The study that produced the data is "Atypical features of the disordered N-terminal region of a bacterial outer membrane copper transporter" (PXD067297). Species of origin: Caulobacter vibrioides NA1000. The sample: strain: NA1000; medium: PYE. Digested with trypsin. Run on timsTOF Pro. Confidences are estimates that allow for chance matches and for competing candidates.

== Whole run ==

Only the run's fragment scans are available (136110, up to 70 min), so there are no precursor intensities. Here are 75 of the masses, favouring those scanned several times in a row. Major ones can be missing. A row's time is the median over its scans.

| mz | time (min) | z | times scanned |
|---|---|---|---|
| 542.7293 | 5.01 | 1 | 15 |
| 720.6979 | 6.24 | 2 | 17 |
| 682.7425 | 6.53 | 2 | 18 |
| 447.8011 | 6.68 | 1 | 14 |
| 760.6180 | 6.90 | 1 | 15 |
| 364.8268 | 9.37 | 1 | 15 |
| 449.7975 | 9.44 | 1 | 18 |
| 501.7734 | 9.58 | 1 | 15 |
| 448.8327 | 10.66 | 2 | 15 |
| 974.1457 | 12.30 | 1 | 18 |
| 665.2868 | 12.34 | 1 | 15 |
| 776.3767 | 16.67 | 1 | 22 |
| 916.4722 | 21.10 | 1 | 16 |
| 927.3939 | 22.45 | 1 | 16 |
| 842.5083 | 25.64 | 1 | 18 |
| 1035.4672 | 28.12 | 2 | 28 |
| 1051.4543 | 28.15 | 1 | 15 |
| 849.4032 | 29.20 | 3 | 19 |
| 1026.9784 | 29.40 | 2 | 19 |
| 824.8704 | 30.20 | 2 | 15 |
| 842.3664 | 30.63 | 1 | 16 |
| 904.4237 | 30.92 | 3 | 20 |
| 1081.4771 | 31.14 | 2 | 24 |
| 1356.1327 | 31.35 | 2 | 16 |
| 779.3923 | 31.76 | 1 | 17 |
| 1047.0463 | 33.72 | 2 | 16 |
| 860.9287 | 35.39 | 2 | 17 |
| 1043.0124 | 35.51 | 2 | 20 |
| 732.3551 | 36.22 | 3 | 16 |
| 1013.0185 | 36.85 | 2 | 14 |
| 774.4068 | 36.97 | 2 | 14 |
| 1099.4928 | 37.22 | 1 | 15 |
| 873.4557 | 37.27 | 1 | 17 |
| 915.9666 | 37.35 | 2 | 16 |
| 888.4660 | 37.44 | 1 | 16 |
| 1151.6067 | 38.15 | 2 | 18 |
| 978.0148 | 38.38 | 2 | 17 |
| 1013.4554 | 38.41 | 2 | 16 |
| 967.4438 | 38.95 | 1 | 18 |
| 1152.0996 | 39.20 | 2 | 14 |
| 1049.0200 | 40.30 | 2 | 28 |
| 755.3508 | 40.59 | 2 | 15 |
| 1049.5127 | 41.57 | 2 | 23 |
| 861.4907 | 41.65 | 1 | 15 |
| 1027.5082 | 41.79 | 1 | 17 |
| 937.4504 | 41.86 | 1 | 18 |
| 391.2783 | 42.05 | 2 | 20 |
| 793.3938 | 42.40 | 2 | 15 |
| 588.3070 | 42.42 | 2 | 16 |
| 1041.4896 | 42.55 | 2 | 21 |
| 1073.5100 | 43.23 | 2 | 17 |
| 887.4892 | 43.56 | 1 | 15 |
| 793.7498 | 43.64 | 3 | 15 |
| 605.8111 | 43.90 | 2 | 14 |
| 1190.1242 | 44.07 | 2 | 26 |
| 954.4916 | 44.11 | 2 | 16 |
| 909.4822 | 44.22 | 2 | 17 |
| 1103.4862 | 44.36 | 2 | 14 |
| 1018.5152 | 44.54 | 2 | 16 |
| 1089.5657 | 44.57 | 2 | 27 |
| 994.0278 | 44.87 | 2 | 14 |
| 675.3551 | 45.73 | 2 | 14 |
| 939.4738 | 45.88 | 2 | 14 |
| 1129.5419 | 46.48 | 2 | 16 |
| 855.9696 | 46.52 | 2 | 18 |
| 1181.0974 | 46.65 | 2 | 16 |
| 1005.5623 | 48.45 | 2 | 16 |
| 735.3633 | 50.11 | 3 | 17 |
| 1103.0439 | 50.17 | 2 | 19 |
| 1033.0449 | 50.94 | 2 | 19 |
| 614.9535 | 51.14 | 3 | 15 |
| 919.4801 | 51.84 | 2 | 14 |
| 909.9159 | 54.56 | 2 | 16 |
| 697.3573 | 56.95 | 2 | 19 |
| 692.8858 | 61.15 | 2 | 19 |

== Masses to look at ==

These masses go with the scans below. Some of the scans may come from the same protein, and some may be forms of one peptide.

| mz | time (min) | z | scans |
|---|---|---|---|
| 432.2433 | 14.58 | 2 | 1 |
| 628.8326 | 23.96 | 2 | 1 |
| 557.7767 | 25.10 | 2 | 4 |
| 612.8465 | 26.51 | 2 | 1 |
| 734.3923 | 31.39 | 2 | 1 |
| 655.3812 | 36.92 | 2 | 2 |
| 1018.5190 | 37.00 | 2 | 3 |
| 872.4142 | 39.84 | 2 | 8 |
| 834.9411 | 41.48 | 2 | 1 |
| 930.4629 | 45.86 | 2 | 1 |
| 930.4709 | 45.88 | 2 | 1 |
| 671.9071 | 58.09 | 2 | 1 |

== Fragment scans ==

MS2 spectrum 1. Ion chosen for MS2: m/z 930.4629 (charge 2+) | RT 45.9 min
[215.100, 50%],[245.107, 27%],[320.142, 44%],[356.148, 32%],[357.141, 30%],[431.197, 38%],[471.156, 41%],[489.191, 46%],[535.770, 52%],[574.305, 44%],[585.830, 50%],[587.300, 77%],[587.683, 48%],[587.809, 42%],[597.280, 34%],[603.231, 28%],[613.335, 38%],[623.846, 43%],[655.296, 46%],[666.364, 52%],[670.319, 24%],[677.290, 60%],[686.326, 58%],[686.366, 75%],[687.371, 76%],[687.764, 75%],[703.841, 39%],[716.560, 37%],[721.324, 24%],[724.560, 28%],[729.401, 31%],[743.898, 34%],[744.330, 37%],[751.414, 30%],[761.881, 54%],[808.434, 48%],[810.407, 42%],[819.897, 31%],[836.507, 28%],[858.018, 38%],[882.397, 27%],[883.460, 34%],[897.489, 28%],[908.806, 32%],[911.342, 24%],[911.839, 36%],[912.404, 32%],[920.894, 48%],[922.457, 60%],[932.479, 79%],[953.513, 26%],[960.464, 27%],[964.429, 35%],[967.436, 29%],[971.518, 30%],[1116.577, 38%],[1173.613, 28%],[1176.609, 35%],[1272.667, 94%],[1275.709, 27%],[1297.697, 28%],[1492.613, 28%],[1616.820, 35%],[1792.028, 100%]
Top candidate: MADVLRPLGYGVVDEPE - 0.99
Ions assigned: 489.19 is y4 | 744.33 is y7 | 964.43 is y9 | 686.37 is b6 | 953.51 is b9 | 1116.58 is b10 | 1173.61 is b11 | 587.30 is b11 2+ | 1272.67 is b12 | 743.90 is b14 2+ | 356.15 is y3-H2O

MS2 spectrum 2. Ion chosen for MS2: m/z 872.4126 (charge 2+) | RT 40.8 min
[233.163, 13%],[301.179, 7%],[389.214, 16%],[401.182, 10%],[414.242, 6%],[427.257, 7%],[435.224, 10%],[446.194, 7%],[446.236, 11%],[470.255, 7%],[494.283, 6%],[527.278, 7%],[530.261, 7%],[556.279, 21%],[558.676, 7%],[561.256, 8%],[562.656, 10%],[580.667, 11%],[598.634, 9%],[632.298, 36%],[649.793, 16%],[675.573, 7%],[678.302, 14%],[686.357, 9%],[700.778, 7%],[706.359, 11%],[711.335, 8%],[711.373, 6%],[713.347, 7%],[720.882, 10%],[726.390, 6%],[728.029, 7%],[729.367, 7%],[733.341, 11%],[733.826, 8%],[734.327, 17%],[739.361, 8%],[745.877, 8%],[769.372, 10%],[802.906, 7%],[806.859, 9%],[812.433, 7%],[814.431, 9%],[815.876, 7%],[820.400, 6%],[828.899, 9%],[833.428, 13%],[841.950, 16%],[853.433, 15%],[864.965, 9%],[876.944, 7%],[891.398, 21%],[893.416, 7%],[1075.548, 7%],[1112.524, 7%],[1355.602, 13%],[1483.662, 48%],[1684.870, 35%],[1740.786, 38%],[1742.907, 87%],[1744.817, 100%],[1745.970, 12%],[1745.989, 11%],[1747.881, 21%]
Top candidate: LFQGPYFC(+57.02)VAQEER - 0.99
Ions assigned: 561.26 is y4 | 632.30 is y5 | 891.40 is y7 | 446.19 is y7 2+ | 649.79 is y10 2+ | 1355.60 is y11 | 678.30 is y11 2+ | 1483.66 is y12 | 815.88 is y13 2+ | 389.21 is b3 | 446.24 is b4 | 706.36 is b6 | 853.43 is b7 | 1112.52 is b9 | 713.35 is y6-H2O | 733.34 is y12-H2O 2+ | 733.83 is y12-NH3 2+ | 806.86 is y13-H2O 2+ | 233.16 is a2

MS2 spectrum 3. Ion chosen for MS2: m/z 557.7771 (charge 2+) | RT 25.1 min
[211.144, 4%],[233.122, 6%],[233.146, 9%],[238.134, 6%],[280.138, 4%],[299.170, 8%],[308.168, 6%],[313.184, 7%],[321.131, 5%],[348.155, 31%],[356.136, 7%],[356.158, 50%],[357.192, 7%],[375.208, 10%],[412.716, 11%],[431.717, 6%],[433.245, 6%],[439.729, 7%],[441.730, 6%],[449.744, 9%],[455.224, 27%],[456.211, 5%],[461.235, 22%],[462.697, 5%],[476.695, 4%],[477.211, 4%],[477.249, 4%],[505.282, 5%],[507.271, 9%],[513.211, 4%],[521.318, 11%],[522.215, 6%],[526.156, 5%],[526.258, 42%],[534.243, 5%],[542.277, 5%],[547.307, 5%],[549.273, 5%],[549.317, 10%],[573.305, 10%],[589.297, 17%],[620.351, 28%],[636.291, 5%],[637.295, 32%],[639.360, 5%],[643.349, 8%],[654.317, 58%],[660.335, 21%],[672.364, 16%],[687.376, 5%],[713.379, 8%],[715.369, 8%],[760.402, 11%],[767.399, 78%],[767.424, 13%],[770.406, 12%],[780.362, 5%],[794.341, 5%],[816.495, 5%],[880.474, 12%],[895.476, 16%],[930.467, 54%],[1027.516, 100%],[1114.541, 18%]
Top candidate: SPYLQAVHAE - 0.99
Ions assigned: 356.16 is y3 | 455.22 is y4 | 526.26 is y5 | 654.32 is y6 | 767.40 is y7 | 930.47 is y8 | 1027.52 is y9 | 348.16 is b3 | 461.24 is b4 | 589.30 is b5 | 660.34 is b6 | 637.30 is y6-NH3 | 439.73 is b8-H2O 2+ | 433.25 is a4 | 549.27 is p-NH3 2+ | 299.17 is int(QAV) | 313.18 is int(LQA) | 573.31 is int(PYLQA)

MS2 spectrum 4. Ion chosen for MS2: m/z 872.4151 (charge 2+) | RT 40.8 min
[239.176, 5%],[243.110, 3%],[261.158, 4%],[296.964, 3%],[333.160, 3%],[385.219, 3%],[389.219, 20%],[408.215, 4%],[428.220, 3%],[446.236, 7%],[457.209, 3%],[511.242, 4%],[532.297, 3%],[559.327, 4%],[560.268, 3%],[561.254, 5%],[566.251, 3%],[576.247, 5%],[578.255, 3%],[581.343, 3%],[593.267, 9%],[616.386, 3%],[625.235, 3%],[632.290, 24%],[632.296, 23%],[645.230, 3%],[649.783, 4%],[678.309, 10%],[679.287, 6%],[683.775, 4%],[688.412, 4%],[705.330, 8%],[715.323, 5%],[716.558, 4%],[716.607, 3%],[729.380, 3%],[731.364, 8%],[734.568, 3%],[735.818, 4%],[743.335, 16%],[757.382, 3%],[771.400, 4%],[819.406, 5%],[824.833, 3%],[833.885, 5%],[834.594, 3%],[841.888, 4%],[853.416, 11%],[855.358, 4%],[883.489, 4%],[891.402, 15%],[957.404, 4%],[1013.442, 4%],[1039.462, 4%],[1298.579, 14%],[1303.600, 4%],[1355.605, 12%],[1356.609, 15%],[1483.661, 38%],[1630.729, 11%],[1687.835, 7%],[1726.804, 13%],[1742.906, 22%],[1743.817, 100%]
Same precursor as scan 2 and at about the same time. The peaks in common include scan 2's b7, y4, y5, y7, y10 2+, y11, y11 2+ and y12.
Top candidate: LFQGPYFC(+57.02)VAQEER - 0.99
Ions assigned: 561.25 is y4 | 632.30 is y5 | 731.36 is y6 | 891.40 is y7 | 1298.58 is y10 | 649.78 is y10 2+ | 1355.61 is y11 | 678.31 is y11 2+ | 1483.66 is y12 | 1630.73 is y13 | 261.16 is b2 | 389.22 is b3 | 446.24 is b4 | 853.42 is b7 | 1013.44 is b8 | 428.22 is b4-H2O | 1743.82 is p | 1356.61 is y11 13C

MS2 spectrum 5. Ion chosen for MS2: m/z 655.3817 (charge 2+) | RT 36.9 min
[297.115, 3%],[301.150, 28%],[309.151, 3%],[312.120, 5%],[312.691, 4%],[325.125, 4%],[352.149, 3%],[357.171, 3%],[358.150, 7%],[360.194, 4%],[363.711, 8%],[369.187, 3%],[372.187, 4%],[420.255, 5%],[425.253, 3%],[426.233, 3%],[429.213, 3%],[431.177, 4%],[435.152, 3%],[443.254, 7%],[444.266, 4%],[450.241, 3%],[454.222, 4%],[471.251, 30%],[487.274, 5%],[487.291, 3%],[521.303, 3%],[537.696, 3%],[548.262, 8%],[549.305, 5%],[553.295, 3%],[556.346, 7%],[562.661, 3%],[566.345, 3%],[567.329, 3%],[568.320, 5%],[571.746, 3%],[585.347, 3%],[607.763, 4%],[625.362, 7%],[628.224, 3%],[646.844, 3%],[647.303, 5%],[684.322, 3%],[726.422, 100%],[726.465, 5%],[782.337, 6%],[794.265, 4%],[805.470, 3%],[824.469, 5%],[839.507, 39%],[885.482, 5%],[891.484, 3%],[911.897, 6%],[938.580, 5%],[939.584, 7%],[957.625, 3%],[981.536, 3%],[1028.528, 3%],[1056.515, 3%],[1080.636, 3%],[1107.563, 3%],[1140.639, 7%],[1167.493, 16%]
Top candidate: AVSNVIPVIGANR - 0.45
Ions assigned: 360.19 is y3 | 726.42 is y7 | 363.71 is y7 2+ | 839.51 is y8 | 420.26 is y8 2+ | 938.58 is y9 | 372.19 is b4 | 471.25 is b5 | 454.22 is b5-NH3 | 301.15 is int(VSN)

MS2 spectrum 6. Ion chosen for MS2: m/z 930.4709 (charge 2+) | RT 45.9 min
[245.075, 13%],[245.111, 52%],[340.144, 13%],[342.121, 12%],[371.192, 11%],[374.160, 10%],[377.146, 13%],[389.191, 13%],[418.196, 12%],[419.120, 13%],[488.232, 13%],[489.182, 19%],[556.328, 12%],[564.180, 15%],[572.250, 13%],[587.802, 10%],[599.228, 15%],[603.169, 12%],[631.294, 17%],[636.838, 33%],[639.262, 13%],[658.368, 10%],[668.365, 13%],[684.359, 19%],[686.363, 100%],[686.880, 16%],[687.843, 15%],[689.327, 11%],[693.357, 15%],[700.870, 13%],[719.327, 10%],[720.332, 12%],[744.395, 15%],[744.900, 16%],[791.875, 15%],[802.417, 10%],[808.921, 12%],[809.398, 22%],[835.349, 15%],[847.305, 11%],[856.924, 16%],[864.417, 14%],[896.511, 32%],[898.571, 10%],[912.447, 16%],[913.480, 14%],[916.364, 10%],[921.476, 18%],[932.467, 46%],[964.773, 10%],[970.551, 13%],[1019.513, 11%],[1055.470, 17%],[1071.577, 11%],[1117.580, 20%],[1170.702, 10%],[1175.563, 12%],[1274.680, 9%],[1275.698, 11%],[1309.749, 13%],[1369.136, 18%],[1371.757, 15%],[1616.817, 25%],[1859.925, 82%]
Top candidate: MADVLRPLGYGVVDEPE - 0.60
Ions assigned: 245.11 is y2 | 374.16 is y3 | 489.18 is y4 | 686.36 is b6 | 896.51 is b8 | 636.84 is b12 2+ | 1371.76 is b13 | 856.92 is b16 2+ | 668.37 is b6-H2O | 658.37 is a6 | 921.48 is p-H2O 2+ | 1859.93 is p | 371.19 is int(GVVD)

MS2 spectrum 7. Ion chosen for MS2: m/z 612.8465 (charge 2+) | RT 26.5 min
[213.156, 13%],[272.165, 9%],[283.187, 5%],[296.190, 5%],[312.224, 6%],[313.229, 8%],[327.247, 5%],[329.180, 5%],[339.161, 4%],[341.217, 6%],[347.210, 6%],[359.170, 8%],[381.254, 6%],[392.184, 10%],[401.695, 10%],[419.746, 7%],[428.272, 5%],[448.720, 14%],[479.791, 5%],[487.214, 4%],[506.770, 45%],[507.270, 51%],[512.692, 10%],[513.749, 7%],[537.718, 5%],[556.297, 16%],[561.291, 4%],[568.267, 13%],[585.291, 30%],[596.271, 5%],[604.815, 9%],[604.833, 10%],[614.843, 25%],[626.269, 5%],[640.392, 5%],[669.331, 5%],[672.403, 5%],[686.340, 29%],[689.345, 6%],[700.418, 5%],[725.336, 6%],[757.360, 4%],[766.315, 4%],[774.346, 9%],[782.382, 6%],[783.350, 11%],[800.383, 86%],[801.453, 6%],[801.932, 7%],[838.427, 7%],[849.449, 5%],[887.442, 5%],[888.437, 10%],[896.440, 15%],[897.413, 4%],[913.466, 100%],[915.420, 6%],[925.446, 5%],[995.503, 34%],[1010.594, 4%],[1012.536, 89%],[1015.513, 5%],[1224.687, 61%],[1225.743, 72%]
Top candidate: LVVLNTC(+57.02)HIR - 0.99
Ions assigned: 585.29 is y4 | 686.34 is y5 | 800.38 is y6 | 913.47 is y7 | 1012.54 is y8 | 506.77 is y8 2+ | 556.30 is y9 2+ | 213.16 is b2 | 312.22 is b3 | 640.39 is b6 | 568.27 is y4-NH3 | 782.38 is y6-H2O | 783.35 is y6-NH3 | 392.18 is y6-NH3 2+ | 896.44 is y7-NH3 | 448.72 is y7-NH3 2+ | 995.50 is y8-NH3 | 1224.69 is p | 329.18 is int(LNT) | 507.27 is y8 2+ 13C

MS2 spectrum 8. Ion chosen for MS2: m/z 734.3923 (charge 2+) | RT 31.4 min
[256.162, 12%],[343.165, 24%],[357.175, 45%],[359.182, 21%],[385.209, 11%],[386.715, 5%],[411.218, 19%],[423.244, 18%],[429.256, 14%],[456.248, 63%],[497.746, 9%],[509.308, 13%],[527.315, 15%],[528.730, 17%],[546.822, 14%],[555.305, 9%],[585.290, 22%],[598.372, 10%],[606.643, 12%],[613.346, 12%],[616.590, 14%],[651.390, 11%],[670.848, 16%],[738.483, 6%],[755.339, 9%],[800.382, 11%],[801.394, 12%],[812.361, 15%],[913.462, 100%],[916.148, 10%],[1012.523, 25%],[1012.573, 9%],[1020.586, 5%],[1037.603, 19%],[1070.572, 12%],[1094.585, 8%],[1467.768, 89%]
Relative to scan 7, the neutral mass is about 243.09 Da heavier. The peaks in common include that scan's y4, y6, y7 and y8. Moved by the same mass: scan 7's b2 to 456.25 (b5 here), b3 to 555.31 (b6 here).
Top candidate: GADLVVLNTC(+57.02)HIR - 0.85
Ions assigned: 585.29 is y4 | 800.38 is y6 | 913.46 is y7 | 1012.52 is y8 | 357.18 is b4 | 456.25 is b5 | 555.31 is b6 | 1094.59 is y9-NH3 | 527.32 is a6 | 1467.77 is p

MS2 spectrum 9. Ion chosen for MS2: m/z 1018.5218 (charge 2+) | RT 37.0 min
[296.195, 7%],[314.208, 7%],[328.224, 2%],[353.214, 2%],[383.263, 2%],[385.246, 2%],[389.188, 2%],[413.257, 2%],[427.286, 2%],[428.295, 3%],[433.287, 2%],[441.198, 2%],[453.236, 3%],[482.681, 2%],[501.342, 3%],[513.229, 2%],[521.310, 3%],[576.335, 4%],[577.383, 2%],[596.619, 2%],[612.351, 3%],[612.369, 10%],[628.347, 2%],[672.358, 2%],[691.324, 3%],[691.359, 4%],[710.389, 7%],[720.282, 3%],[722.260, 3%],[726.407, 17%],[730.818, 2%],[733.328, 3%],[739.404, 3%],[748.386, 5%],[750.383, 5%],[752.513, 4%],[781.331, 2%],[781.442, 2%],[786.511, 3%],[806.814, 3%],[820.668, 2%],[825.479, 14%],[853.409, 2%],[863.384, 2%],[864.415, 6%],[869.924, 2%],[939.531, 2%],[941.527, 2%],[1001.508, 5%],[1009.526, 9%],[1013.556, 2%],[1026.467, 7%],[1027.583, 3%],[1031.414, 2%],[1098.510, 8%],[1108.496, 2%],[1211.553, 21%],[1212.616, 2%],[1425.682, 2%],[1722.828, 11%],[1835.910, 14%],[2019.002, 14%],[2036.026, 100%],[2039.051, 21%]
Top candidate: VTLLGQNVNAYDGDGSTLAK - 0.99
Ions assigned: 576.34 is y6 | 691.36 is y7 | 748.39 is y8 | 1026.47 is y10 | 1211.55 is y12 | 1722.83 is y17 | 1835.91 is y18 | 314.21 is b3 | 427.29 is b4 | 612.37 is b6 | 726.41 is b7 | 825.48 is b8 | 939.53 is b9 | 853.41 is y17-NH3 2+ | 296.20 is b3-H2O | 1009.53 is p-H2O 2+ | 2036.03 is p | 328.22 is int(TLL) | 385.25 is int(TLLG)

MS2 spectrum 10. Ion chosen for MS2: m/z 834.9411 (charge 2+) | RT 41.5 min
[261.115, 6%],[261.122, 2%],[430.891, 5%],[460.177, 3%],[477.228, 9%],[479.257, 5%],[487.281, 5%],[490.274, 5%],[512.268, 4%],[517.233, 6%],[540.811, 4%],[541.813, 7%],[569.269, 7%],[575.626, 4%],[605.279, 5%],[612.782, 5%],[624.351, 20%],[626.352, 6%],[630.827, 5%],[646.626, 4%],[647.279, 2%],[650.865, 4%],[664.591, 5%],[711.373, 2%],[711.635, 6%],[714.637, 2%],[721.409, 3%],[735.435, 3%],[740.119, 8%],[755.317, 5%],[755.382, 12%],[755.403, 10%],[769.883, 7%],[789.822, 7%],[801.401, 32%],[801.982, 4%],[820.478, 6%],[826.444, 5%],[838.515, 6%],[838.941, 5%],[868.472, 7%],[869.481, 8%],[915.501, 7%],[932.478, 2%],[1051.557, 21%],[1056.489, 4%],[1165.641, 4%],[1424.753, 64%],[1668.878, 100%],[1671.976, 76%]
Top candidate: LMPYLHLPVQAGSDK - 0.80
Ions assigned: 477.23 is y5 | 605.28 is y6 | 801.40 is y8 | 1051.56 is y10 | 1424.75 is y13 | 755.38 is b6 | 868.47 is b7 | 769.88 is y14-NH3 2+ | 826.44 is p-NH3 2+ | 1668.88 is p | 624.35 is int(PYLHL) | 869.48 is b7 13C

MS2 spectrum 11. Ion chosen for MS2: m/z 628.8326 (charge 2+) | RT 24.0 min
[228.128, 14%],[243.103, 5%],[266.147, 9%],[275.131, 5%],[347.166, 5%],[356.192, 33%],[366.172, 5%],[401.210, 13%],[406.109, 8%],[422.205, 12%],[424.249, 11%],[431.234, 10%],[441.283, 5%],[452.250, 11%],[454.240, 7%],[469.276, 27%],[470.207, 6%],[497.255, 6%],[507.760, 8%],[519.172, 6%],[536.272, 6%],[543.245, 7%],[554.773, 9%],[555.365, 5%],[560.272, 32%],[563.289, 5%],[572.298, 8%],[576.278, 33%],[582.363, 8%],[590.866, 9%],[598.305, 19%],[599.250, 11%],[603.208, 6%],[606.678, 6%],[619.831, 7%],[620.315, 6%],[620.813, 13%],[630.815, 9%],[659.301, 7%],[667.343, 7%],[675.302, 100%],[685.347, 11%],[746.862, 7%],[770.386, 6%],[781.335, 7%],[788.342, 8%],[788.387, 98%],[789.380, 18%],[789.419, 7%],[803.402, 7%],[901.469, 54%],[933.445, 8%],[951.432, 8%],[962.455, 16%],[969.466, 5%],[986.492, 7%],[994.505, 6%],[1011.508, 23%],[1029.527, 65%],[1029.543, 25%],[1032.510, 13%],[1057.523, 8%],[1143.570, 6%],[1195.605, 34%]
Top candidate: LNQLLDEQQR - 0.99
Ions assigned: 431.23 is y3 | 560.27 is y4 | 675.30 is y5 | 788.39 is y6 | 901.47 is y7 | 1029.53 is y8 | 1143.57 is y9 | 356.19 is b3 | 469.28 is b4 | 582.36 is b5 | 543.25 is y4-NH3 | 1011.51 is y8-H2O | 563.29 is y9-H2O 2+ | 452.25 is b4-NH3 | 441.28 is a4 | 619.83 is p-H2O 2+ | 620.32 is p-NH3 2+

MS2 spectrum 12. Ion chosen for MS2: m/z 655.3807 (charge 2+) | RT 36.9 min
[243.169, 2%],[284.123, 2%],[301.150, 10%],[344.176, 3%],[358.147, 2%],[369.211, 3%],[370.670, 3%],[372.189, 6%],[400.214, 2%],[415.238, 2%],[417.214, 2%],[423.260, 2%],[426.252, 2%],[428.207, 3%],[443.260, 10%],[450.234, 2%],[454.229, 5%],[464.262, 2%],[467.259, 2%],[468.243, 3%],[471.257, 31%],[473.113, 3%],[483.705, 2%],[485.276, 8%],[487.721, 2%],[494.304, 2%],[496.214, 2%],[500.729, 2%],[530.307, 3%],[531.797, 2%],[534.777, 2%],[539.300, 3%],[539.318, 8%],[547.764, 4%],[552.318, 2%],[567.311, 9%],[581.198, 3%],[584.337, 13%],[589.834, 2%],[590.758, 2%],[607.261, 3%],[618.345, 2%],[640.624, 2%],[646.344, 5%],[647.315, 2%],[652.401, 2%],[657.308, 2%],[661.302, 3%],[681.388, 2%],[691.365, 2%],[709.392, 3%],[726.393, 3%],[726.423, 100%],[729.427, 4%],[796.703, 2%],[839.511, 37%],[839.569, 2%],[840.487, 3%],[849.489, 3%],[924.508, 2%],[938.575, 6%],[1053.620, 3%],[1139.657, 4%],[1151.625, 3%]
Top candidate: AVSNVIPVIGANR - 0.99
Ions assigned: 417.21 is y4 | 530.31 is y5 | 726.42 is y7 | 839.51 is y8 | 938.58 is y9 | 1139.66 is y11 | 372.19 is b4 | 471.26 is b5 | 584.34 is b6 | 681.39 is b7 | 709.39 is y7-NH3 | 454.23 is b5-NH3 | 567.31 is b6-NH3 | 443.26 is a5 | 301.15 is int(VSN)

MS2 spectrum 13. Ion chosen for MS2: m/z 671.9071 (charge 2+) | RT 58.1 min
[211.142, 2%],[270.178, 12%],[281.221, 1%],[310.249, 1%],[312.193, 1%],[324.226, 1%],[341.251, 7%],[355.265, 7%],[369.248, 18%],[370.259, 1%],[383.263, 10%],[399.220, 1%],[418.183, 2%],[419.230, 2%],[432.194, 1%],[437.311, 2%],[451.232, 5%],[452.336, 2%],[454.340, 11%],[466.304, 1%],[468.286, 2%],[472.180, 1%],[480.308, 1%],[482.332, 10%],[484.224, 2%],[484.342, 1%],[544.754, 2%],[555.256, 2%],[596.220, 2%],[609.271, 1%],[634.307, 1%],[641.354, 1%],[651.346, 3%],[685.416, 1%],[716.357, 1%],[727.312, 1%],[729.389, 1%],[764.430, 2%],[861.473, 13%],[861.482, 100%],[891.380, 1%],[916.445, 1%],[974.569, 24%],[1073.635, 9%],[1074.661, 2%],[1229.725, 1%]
Top candidate: LGVVIPISIFER - 0.99
Ions assigned: 451.23 is y3 | 651.35 is y5 | 764.43 is y6 | 861.48 is y7 | 974.57 is y8 | 1073.64 is y9 | 1229.73 is y11 | 270.18 is b3 | 369.25 is b4 | 482.33 is b5 | 454.34 is a5 | 211.14 is int(IP) | 324.23 is int(IPI)

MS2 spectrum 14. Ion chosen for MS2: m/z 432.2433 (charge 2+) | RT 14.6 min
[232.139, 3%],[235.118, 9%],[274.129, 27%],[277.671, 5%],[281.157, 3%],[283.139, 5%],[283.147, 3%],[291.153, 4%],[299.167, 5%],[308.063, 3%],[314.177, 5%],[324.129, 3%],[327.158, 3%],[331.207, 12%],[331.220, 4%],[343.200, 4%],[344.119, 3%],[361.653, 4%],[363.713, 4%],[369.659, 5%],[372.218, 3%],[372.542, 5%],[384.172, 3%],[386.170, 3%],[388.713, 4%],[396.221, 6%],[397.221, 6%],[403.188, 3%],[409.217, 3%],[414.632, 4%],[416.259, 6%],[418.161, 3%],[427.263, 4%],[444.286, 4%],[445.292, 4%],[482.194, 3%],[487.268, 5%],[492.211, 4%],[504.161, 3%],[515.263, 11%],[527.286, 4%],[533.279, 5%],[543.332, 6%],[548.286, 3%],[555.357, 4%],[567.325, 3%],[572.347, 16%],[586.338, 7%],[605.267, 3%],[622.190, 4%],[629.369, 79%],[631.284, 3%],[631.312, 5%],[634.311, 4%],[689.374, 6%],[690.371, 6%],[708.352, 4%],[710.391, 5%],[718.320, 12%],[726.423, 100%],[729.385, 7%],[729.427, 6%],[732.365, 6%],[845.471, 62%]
Top candidate: HPGQIVGR - 0.99
Ions assigned: 232.14 is y2 | 331.21 is y3 | 444.29 is y4 | 572.35 is y5 | 629.37 is y6 | 726.42 is y7 | 363.71 is y7 2+ | 235.12 is b2 | 533.28 is b5 | 689.37 is b7 | 314.18 is y3-NH3 | 427.26 is y4-NH3 | 274.13 is b3-H2O | 515.26 is b5-H2O | 283.14 is int(PGQ) | 299.17 is int(GQI) | 396.22 is int(PGQI)

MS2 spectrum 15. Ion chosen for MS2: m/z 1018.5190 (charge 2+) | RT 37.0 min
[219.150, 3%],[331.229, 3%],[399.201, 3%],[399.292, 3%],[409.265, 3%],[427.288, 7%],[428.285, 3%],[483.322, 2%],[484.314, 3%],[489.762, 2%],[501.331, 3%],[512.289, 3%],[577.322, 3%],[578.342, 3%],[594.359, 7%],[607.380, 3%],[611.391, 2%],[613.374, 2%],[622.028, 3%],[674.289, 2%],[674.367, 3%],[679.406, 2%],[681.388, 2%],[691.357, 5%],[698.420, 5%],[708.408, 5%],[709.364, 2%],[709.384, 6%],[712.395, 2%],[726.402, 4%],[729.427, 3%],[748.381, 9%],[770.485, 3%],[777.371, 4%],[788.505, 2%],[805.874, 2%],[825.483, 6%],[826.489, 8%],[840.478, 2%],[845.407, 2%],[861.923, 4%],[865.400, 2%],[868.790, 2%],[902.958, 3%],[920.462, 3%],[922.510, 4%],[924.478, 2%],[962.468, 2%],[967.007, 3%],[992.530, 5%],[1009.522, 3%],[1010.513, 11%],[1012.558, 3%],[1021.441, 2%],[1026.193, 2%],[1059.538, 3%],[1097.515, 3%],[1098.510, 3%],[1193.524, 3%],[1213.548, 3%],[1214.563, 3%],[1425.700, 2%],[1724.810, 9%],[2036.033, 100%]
The same precursor as scan 9 and at about the same time. Recurring here: scan 9's b4, b7, b8, y7 and y8.
Top candidate: VTLLGQNVNAYDGDGSTLAK - 0.90
Ions assigned: 331.23 is y3 | 691.36 is y7 | 748.38 is y8 | 1097.52 is y11 | 861.92 is y17 2+ | 427.29 is b4 | 484.31 is b5 | 726.40 is b7 | 825.48 is b8 | 845.41 is y9-H2O | 1193.52 is y12-H2O | 594.36 is b6-H2O | 708.41 is b7-H2O | 709.38 is b7-NH3 | 922.51 is b9-NH3 | 399.29 is a4 | 698.42 is a7 | 1009.52 is p-H2O 2+ | 2036.03 is p | 1098.51 is y11 13C

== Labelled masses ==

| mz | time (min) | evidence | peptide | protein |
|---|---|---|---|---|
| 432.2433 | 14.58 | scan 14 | HPGQIVGR | miaB |
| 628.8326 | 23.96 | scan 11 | LNQLLDEQQR | miaB |
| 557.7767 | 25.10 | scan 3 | SPYLQAVHAE | miaB |
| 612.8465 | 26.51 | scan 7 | LVVLNTC(+57.02)HIR | miaB |
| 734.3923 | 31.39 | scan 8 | GADLVVLNTC(+57.02)HIR | miaB |
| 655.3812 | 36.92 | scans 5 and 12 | AVSNVIPVIGANR | N-carbamoylputrescine amidase (A0A0H3C689) |
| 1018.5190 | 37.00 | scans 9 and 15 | VTLLGQNVNAYDGDGSTLAK | miaB |
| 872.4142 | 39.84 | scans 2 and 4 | LFQGPYFC(+57.02)VAQEER | N-carbamoylputrescine amidase (A0A0H3C689) |
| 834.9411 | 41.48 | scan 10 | LMPYLHLPVQAGSDK (uncertain) | miaB, if the peptide is right |
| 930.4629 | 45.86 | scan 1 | MADVLRPLGYGVVDEPE | miaB |
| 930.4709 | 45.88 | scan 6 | MADVLRPLGYGVVDEPE (uncertain) | miaB, if the peptide is right |
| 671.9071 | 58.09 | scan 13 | LGVVIPISIFER | N-carbamoylputrescine amidase (A0A0H3C689) |

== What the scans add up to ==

- Scans 1, 3, 7, 8, 9, 11, 14 and 15: 7 peptides of tRNA-2-methylthio-N(6)-dimethylallyladenosine synthase (miaB, A0A0H3C5U7). These scans cover residues 26-55, 204-223, 368-377 and 398-415 of its 448 residues. Scans 6 and 10 may belong here too.
- Scans 2, 4, 12 and 13: 3 peptides of N-carbamoylputrescine amidase (CCNA_00212, A0A0H3C689). These scans cover residues 45-58, 82-93 and 203-215 of its 292 residues. Scan 5 may belong here too.